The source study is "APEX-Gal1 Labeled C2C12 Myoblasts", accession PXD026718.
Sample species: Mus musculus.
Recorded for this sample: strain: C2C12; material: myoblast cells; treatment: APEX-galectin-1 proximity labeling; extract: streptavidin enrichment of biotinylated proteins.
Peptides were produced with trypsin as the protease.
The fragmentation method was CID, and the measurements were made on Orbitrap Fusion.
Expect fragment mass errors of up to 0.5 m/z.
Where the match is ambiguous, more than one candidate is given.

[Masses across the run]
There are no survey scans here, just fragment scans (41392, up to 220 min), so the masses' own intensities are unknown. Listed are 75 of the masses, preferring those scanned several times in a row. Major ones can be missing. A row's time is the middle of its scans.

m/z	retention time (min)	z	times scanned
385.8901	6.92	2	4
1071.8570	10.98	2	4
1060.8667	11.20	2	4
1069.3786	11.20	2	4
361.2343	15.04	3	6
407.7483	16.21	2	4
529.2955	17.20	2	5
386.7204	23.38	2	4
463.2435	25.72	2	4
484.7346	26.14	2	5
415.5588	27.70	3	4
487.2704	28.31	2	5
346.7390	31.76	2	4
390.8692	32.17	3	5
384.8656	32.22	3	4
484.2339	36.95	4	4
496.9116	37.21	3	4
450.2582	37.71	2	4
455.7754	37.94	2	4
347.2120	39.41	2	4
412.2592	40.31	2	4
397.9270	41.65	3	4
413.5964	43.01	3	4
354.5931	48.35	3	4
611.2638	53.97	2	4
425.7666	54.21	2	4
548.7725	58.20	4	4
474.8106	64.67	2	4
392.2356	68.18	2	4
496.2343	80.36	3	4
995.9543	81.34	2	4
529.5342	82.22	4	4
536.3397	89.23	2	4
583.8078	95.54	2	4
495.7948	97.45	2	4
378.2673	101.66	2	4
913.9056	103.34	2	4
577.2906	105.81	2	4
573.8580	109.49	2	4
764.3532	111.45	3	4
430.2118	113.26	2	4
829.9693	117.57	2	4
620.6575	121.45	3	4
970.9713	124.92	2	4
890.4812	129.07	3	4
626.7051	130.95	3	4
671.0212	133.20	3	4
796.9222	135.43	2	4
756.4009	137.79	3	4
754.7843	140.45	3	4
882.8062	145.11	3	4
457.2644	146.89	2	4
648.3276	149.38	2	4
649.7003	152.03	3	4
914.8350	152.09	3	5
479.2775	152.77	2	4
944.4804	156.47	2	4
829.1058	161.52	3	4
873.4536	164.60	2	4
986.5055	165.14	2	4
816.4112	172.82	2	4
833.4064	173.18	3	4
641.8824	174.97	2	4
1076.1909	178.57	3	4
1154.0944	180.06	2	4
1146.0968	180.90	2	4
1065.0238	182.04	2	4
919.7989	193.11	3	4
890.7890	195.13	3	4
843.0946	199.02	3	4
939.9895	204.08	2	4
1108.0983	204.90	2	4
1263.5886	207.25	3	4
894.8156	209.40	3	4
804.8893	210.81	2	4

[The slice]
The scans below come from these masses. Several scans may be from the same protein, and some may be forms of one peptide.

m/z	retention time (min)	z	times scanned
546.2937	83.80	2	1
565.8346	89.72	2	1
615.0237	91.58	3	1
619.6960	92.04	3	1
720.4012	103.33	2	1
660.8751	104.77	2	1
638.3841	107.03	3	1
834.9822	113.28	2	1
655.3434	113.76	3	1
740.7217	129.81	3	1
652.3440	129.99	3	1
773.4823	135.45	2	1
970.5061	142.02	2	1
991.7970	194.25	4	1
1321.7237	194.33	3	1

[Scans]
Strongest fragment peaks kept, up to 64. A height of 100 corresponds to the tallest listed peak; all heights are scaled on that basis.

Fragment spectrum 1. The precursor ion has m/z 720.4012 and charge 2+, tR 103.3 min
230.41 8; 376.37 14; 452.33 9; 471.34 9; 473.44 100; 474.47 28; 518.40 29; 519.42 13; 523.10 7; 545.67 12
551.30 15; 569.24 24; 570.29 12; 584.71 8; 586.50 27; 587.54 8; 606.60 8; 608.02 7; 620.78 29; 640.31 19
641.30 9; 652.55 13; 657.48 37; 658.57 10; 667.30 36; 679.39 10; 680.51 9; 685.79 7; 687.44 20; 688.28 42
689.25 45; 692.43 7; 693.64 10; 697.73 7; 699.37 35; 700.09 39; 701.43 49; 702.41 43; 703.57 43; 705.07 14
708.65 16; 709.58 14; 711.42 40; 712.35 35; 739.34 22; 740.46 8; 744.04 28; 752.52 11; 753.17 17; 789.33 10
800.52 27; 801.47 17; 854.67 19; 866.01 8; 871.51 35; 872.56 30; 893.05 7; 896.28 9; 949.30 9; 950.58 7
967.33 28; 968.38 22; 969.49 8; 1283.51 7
Best match: AEGPDVAVDLPK(tmt) [99%]
From: AHNAK nucleoprotein (Ahnak, E9Q616)
Ions assigned: 376.37 is y1, 473.44 is y2, 586.50 is y3, 701.43 is y4, 800.52 is y5, 871.51 is y6, 569.24 is b6, 640.31 is b7, 739.34 is b8, 967.33 is b10, 551.30 is b6-H2O, 711.42 is parent-H2O++, 474.47 is y2 13C, 570.29 is b6 13C, 587.54 is y3 13C, 641.30 is b7 13C, 740.46 is b8 13C, 801.47 is y5 13C, 968.38 is b10 13C

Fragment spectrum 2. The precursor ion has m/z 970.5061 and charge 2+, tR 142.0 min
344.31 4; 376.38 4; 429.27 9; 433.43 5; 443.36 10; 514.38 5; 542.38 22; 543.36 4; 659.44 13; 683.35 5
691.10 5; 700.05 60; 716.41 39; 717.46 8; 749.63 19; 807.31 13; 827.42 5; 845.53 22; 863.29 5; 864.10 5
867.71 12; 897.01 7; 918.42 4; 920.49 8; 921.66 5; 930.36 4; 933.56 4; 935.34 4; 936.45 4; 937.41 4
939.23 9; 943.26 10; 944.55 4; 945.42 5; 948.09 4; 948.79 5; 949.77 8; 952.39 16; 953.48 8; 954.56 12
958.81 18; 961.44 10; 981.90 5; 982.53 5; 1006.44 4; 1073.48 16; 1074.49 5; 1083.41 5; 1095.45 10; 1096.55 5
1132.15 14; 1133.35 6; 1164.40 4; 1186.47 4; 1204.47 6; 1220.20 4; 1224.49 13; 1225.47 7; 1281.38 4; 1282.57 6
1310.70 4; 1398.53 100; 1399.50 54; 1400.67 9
Best match: VDIDVPDLDIEGPEGK(tmt) [99%]
From: AHNAK nucleoprotein (Ahnak, E9Q616)
Ions assigned: 376.38 is y1, 433.43 is y2, 659.44 is y4, 716.41 is y5, 845.53 is y6, 958.81 is y7, 1073.48 is y8, 1398.53 is y11, 700.05 is y11++, 749.63 is y12++, 807.31 is y13++, 443.36 is b4, 542.38 is b5, 867.71 is b8, 982.53 is b9, 1095.45 is b10, 1224.49 is b11, 827.42 is y6-H2O, 514.38 is a5, 954.56 is a9, 961.44 is parent-H2O++, 543.36 is b5 13C, 717.46 is y5 13C, 1074.49 is y8 13C, 1096.55 is b10 13C, 1225.47 is b11 13C, 1399.50 is y11 13C

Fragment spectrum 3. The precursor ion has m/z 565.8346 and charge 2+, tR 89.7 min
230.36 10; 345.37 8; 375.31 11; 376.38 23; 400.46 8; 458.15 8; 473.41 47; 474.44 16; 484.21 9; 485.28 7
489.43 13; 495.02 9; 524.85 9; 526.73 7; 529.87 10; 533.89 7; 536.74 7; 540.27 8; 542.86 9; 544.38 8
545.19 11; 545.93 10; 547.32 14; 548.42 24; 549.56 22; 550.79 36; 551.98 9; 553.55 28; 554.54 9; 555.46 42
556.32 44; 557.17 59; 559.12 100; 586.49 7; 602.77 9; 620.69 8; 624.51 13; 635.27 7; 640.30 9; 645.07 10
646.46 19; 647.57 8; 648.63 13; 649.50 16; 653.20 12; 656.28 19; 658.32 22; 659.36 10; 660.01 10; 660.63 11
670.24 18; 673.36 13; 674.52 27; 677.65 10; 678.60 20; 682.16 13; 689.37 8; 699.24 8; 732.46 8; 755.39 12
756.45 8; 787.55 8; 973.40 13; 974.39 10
Best match: SGVDVSLPK(tmt) [95%]
From: AHNAK nucleoprotein (Ahnak, E9Q616)
Ions assigned: 376.38 is y1, 473.41 is y2, 586.49 is y3, 673.36 is y4, 458.15 is b5, 545.19 is b6, 658.32 is b7, 755.39 is b8, 640.30 is b7-H2O, 557.17 is parent-H2O++, 474.44 is y2 13C, 659.36 is b7 13C

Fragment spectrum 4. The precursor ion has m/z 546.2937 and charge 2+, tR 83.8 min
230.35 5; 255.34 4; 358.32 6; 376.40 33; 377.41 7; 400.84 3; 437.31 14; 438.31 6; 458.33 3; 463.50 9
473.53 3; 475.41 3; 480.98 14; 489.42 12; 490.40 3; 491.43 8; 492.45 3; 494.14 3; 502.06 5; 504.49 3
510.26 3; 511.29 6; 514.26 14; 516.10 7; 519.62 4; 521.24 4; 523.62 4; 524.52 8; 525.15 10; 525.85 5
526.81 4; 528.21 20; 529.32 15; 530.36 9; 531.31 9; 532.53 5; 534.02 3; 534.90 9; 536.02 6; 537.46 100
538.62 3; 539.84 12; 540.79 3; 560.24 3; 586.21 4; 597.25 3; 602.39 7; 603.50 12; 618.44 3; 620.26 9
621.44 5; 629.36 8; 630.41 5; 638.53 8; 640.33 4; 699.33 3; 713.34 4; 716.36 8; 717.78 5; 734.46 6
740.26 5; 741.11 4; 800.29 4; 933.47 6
Best match: MPEMNIK(tmt) [95%]
From: AHNAK nucleoprotein (Ahnak, E9Q616)
Ions assigned: 376.40 is y1, 489.42 is y2, 603.50 is y3, 734.46 is y4, 480.98 is y6++, 716.36 is b6, 586.21 is b5-NH3, 699.33 is b6-NH3, 537.46 is parent-H2O++, 377.41 is y1 13C, 490.40 is y2 13C

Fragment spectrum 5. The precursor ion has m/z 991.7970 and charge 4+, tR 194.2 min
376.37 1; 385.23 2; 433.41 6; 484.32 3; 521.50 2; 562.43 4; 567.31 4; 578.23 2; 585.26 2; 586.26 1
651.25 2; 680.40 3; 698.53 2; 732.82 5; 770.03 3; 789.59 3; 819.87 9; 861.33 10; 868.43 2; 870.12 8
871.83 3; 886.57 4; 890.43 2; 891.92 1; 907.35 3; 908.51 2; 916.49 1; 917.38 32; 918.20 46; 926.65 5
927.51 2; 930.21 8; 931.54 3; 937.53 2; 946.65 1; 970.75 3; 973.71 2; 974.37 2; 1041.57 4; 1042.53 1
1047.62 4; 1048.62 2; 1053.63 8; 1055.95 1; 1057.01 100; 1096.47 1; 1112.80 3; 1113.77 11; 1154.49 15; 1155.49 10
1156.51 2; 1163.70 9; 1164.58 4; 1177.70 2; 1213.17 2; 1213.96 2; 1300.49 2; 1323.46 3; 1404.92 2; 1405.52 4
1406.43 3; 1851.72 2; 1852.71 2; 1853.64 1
Best match: (tmt)-GEGIGLDVALPTGEVTLPGVSGDVSLPEIATGGLEGK(tmt) picked at isotope +1 [99%]
From: AHNAK nucleoprotein (Ahnak, E9Q616)
Ions assigned: 433.41 is y2, 562.43 is y3, 789.59 is y6, 651.25 is y11++, 886.57 is y16++, 930.21 is y17++, 1057.01 is y20++, 1163.70 is y22++, 1405.52 is y27++, 1041.57 is b9, 819.87 is b15++, 870.12 is b16++, 1047.62 is y20-H2O++, 861.33 is b16-H2O++, 1323.46 is b26-H2O++, 1154.49 is b10 or y22-H2O++, 1042.53 is b9 13C

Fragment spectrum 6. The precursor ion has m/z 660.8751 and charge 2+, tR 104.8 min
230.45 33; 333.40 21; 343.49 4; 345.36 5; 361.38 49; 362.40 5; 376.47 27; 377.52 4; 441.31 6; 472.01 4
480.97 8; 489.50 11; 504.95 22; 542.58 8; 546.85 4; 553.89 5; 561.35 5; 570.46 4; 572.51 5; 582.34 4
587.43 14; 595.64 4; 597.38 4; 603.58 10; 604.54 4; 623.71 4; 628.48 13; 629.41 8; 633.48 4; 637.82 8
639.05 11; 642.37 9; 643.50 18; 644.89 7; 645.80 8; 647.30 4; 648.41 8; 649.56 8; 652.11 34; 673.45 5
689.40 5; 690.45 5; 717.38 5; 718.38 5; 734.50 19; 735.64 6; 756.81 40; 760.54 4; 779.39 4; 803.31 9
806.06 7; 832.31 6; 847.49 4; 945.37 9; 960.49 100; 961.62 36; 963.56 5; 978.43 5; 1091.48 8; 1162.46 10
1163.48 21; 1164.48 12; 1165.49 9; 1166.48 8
Against scan 4, this peptide measures about 229.16 Da heavier. The peaks in common include that scan's y1, y2, y3, y4 and y6++. Moved by the same mass: that scan's b6 to 945.37.
Best match: (tmt)-MPEMNIK(tmt) [90%]
From: AHNAK nucleoprotein (Ahnak, E9Q616)
Ions assigned: 376.47 is y1, 489.50 is y2, 603.58 is y3, 734.50 is y4, 960.49 is y6, 480.97 is y6++, 361.38 is b1, 587.43 is b3, 718.38 is b4, 832.31 is b5, 945.37 is b6, 333.40 is a1, 690.45 is a4, 652.11 is parent-H2O++, 362.40 is b1 13C, 377.52 is y1 13C, 604.54 is y3 13C, 735.64 is y4 13C, 961.62 is y6 13C

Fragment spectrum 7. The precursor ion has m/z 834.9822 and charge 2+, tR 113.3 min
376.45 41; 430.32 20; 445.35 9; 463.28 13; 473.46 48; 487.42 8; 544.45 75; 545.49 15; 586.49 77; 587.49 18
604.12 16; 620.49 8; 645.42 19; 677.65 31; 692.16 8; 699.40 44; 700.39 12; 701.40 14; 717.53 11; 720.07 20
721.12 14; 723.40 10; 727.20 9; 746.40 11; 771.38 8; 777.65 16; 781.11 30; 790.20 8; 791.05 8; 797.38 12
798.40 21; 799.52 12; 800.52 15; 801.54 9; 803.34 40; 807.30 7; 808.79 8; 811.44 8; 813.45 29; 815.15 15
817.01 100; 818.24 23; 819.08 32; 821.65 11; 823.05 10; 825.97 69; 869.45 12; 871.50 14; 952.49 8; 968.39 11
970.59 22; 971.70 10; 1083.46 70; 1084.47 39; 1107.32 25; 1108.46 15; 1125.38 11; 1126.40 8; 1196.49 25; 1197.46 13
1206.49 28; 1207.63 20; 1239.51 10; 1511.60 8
Relative to scan 1, this peptide measures about 229.16 Da heavier. Recurring here: scan 1's y1, y2, y3, y4, y5 and y6. Shifted by that mass: that scan's b6 to 798.40, b7 to 869.45, b8 to 968.39, b10 to 1196.49.
Best match: (tmt)-AEGPDVAVDLPK(tmt) [99%]
From: AHNAK nucleoprotein (Ahnak, E9Q616)
Ions assigned: 376.45 is y1, 473.46 is y2, 586.49 is y3, 701.40 is y4, 800.52 is y5, 871.50 is y6, 970.59 is y7, 1239.51 is y10, 620.49 is y10++, 430.32 is b2, 487.42 is b3, 699.40 is b5, 798.40 is b6, 869.45 is b7, 968.39 is b8, 1083.46 is b9, 1196.49 is b10, 825.97 is parent-H2O++, 587.49 is y3 13C, 700.39 is b5 13C, 799.52 is b6 13C, 801.54 is y5 13C, 971.70 is y7 13C, 1084.47 is b9 13C, 1197.46 is b10 13C

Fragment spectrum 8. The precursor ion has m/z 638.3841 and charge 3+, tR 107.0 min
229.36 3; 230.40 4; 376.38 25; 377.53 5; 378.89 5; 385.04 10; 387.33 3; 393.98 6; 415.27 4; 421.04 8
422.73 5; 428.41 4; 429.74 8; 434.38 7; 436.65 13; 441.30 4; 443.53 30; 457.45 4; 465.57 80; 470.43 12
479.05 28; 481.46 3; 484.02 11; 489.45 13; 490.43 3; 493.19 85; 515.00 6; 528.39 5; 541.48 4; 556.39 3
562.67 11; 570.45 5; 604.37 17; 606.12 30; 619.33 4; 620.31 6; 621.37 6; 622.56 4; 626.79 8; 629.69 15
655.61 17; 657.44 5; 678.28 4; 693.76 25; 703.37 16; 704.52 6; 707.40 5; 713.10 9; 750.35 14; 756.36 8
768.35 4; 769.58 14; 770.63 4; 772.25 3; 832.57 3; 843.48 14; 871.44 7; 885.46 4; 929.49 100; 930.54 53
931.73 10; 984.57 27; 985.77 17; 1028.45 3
Best match: VEGEIK(tmt)VPEVDIK(tmt) [99%]
From: AHNAK nucleoprotein (Ahnak, E9Q616)
Ions assigned: 376.38 is y1, 489.45 is y2, 604.37 is y3, 703.37 is y4, 832.57 is y5, 929.49 is y6, 465.57 is y6++, 515.00 is y7++, 693.76 is y8++, 750.35 is y9++, 843.48 is y11++, 562.67 is y11+++, 415.27 is b4, 528.39 is b5, 885.46 is b6, 443.53 is b6++, 984.57 is b7, 493.19 is b7++, 541.48 is b8++, 606.12 is b9++, 655.61 is b10++, 713.10 is b11++, 769.58 is b12++, 484.02 is b7-H2O++, 377.53 is y1 13C, 490.43 is y2 13C, 704.52 is y4 13C, 930.54 is y6 13C

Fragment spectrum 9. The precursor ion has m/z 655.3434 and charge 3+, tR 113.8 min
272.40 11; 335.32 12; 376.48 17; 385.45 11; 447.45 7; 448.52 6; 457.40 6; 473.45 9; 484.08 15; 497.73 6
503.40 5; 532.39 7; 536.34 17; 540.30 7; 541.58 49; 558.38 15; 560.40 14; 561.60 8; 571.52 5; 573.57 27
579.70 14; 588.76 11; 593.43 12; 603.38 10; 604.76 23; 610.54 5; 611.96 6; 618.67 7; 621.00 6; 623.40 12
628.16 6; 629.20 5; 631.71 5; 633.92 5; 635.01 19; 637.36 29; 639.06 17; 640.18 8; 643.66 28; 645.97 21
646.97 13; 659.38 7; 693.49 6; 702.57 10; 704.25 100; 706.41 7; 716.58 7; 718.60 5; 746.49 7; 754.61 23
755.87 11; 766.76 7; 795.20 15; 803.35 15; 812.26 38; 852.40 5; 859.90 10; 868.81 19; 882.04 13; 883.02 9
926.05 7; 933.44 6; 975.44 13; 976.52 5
Best match: LDIDTPDIDIHGPEGK(tmt) [99%]
From: AHNAK nucleoprotein (Ahnak, E9Q616)
Ions assigned: 376.48 is y1, 659.38 is y4, 716.58 is y5, 484.08 is y7++, 541.58 is y8++, 704.25 is y11++, 754.61 is y12++, 812.26 is y13++, 868.81 is y14++, 926.05 is y15++, 457.40 is b4, 558.38 is b5, 795.20 is b15++, 540.30 is b5-H2O, 637.36 is b6-H2O

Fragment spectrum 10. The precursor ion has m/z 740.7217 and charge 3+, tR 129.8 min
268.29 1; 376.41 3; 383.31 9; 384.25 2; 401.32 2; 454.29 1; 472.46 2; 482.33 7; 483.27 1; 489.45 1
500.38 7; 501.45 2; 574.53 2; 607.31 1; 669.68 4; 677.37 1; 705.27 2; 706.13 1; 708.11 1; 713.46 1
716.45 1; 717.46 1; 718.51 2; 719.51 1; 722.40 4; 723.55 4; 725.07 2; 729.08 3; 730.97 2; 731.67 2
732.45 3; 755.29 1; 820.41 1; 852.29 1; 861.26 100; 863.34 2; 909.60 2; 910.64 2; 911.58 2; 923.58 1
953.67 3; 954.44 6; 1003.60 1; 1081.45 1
Best match: VDVSVPDVDVHGPDWNLK(tmt) [99%]
From: AHNAK nucleoprotein (Ahnak, E9Q616)
Ions assigned: 376.41 is y1, 861.26 is y13++, 574.53 is y13+++, 910.64 is y14++, 954.44 is y15++, 669.68 is y16+++, 401.32 is b4, 500.38 is b5, 383.31 is b4-H2O, 482.33 is b5-H2O, 384.25 is b4-H2O 13C, 483.27 is b5-H2O 13C, 501.45 is b5 13C

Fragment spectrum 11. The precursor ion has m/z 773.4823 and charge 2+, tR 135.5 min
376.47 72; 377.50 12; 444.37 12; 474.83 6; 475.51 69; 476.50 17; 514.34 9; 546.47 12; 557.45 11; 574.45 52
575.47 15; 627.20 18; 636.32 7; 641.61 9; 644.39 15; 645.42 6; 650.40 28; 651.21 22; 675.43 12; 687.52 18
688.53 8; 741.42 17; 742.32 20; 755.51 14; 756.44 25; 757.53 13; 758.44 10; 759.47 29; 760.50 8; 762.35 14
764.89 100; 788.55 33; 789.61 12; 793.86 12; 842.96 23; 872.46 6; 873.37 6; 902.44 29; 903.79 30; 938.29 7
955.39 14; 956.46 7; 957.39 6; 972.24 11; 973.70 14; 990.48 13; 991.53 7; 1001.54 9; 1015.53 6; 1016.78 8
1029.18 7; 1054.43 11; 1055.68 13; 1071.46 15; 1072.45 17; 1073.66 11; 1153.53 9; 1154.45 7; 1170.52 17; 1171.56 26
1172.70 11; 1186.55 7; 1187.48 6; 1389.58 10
Best match: VFIGNLNTLVVK(tmt) [99%]
From: Heterogeneous nuclear ribonucleoproteins C1/C2 (Hnrnpc, Q9Z204)
Ions assigned: 376.47 is y1, 475.51 is y2, 574.45 is y3, 687.52 is y4, 788.55 is y5, 902.44 is y6, 1015.53 is y7, 650.40 is y10++, 644.39 is b6, 1071.46 is b10, 1170.52 is b11, 557.45 is y3-NH3, 514.34 is b5-NH3, 741.42 is b7-NH3, 764.89 is parent-H2O++, 377.50 is y1 13C, 476.50 is y2 13C, 575.47 is y3 13C, 645.42 is b6 13C, 688.53 is y4 13C, 789.61 is y5 13C

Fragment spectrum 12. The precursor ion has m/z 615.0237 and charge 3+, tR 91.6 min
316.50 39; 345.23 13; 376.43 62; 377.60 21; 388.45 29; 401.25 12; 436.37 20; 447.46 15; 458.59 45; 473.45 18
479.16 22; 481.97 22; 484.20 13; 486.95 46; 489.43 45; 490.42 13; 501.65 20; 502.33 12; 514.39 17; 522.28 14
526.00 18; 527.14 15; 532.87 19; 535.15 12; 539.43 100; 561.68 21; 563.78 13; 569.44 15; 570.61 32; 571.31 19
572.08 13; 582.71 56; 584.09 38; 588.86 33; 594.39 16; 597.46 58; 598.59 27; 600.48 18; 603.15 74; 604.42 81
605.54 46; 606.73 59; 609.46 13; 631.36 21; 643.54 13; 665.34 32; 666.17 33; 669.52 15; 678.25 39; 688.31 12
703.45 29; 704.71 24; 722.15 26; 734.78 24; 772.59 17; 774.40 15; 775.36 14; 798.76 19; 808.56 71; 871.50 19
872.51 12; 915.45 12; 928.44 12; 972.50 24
Best match: VEGDLK(tmt)GPDVDIK(tmt) [99%]
From: AHNAK nucleoprotein (Ahnak, E9Q616)
Ions assigned: 376.43 is y1, 489.43 is y2, 604.42 is y3, 703.45 is y4, 458.59 is y6++, 972.50 is y7, 486.95 is y7++, 665.34 is y8++, 722.15 is y9++, 401.25 is b4, 871.50 is b6, 436.37 is b6++, 678.25 is b11++, 377.60 is y1 13C, 490.42 is y2 13C

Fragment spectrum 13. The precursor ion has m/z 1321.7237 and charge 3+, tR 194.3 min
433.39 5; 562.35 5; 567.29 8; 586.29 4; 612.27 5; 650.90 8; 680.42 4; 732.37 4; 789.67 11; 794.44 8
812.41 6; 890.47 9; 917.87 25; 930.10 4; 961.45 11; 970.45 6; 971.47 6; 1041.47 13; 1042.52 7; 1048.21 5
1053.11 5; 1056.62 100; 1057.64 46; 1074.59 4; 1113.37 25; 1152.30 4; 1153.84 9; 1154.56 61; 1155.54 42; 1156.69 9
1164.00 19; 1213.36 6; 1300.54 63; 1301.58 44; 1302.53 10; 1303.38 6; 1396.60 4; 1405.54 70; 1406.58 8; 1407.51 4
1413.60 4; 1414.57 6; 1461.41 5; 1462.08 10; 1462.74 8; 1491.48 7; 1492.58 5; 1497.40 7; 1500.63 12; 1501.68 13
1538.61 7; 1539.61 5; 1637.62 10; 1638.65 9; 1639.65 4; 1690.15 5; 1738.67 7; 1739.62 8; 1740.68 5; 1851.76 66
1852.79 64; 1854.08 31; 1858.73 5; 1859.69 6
Best match: (tmt)-GEGIGLDVALPTGEVTLPGVSGDVSLPEIATGGLEGK(tmt) [99%]
From: AHNAK nucleoprotein (Ahnak, E9Q616)
Ions assigned: 433.39 is y2, 562.35 is y3, 732.37 is y5, 789.67 is y6, 890.47 is y7, 961.45 is y8, 1074.59 is y9, 1300.54 is y11, 650.90 is y11++, 1413.60 is y12, 1500.63 is y13, 1858.73 is y17, 930.10 is y17++, 1056.62 is y20++, 1113.37 is y21++, 1164.00 is y22++, 1213.36 is y23++, 1405.54 is y27++, 1462.08 is y28++, 1497.40 is y29++, 586.29 is b4, 970.45 is b8, 1041.47 is b9, 1154.56 is b10, 1538.61 is b14, 1637.62 is b15, 1738.67 is b16, 1851.76 is b17, 1053.11 is b20++, 1501.68 is b29++, 1042.52 is b9 13C, 1155.54 is b10 13C, 1301.58 is y11 13C, 1539.61 is b14 13C, 1638.65 is b15 13C, 1739.62 is b16 13C, 1852.79 is b17 13C, 1859.69 is y17 13C

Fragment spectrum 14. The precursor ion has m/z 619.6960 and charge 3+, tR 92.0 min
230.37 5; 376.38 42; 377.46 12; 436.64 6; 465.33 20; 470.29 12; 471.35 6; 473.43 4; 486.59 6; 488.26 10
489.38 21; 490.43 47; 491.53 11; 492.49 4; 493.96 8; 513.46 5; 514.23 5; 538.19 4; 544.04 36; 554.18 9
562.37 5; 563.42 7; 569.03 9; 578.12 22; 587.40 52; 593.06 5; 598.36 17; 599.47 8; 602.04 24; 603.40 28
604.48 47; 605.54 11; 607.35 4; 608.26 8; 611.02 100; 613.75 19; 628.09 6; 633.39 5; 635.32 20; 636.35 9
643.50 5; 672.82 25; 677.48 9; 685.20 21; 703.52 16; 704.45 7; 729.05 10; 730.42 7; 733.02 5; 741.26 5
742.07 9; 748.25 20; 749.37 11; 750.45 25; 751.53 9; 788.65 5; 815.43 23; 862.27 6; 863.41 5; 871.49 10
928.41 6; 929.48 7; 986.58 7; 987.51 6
Best match: VEGDIK(tmt)GPEVDIK(tmt) [50%]; alternatively VEGDLK(tmt)GPEVDIK(tmt) [50%]
From: AHNAK nucleoprotein (Ahnak, E9Q616)
Ions assigned for the leading candidate: 376.38 is y1, 489.38 is y2, 604.48 is y3, 703.52 is y4, 929.48 is y6, 986.58 is y7, 493.96 is y7++, 672.82 is y8++, 729.05 is y9++, 544.04 is y11+++, 514.23 is b5, 871.49 is b6, 928.41 is b7, 513.46 is b8++, 578.12 is b9++, 685.20 is b11++, 569.03 is b9-H2O++, 815.43 is y11++ or y5-NH3, 377.46 is y1 13C, 605.54 is y3 13C, 704.45 is y4 13C

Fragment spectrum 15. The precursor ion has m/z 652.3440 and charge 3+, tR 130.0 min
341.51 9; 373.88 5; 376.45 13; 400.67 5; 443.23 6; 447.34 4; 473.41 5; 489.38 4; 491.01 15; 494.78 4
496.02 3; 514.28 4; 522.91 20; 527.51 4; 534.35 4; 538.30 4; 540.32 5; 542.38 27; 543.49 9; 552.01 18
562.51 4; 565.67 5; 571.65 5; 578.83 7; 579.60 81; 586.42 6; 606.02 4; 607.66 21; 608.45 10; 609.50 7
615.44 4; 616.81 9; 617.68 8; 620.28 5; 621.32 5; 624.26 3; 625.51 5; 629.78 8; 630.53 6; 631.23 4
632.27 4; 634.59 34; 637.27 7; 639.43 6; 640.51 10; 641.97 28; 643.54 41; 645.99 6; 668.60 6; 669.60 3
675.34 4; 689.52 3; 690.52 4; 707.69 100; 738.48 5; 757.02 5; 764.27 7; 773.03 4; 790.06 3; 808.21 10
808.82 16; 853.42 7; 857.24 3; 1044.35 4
Best match: VDIDVPDVNIEGPDTK(tmt) [98%]
From: AHNAK nucleoprotein (Ahnak, E9Q616)
Ions assigned: 376.45 is y1, 689.52 is y4, 552.01 is y8++, 707.69 is y11++, 757.02 is y12++, 443.23 is b4, 542.38 is b5, 639.43 is b6, 853.42 is b8, 543.49 is b5 13C

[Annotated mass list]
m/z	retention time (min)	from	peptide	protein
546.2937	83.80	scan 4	MPEMNIK(tmt)	Ahnak
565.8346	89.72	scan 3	SGVDVSLPK(tmt)	Ahnak
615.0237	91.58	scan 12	VEGDLK(tmt)GPDVDIK(tmt)	Ahnak
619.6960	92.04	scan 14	VEGDIK(tmt)GPEVDIK(tmt) (I or L uncertain)	Ahnak
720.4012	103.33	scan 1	AEGPDVAVDLPK(tmt)	Ahnak
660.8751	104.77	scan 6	(tmt)-MPEMNIK(tmt)	Ahnak
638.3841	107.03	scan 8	VEGEIK(tmt)VPEVDIK(tmt)	Ahnak
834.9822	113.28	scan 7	(tmt)-AEGPDVAVDLPK(tmt)	Ahnak
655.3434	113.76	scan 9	LDIDTPDIDIHGPEGK(tmt)	Ahnak
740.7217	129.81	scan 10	VDVSVPDVDVHGPDWNLK(tmt)	Ahnak
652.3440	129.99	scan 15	VDIDVPDVNIEGPDTK(tmt)	Ahnak
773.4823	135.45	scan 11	VFIGNLNTLVVK(tmt)	Hnrnpc
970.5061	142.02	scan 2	VDIDVPDLDIEGPEGK(tmt)	Ahnak
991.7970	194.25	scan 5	(tmt)-GEGIGLDVALPTGEVTLPGVSGDVSLPEIATGGLEGK(tmt) picked at isotope +1	Ahnak
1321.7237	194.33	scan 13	(tmt)-GEGIGLDVALPTGEVTLPGVSGDVSLPEIATGGLEGK(tmt)	Ahnak

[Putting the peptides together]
- Scans 1, 2, 3, 4, 5, 6, 7, 8, 9, 10, 12, 13, 14 and 15: 11 peptides of AHNAK nucleoprotein (Ahnak, E9Q616). These scans cover residues 452-488, 935-941, 979-996, 1539-1554, 1714-1722, 1860-1875, 2462-2474, 2590-2602, 2716-2728, 3217-3228 and 4338-4353 of its 5656 residues.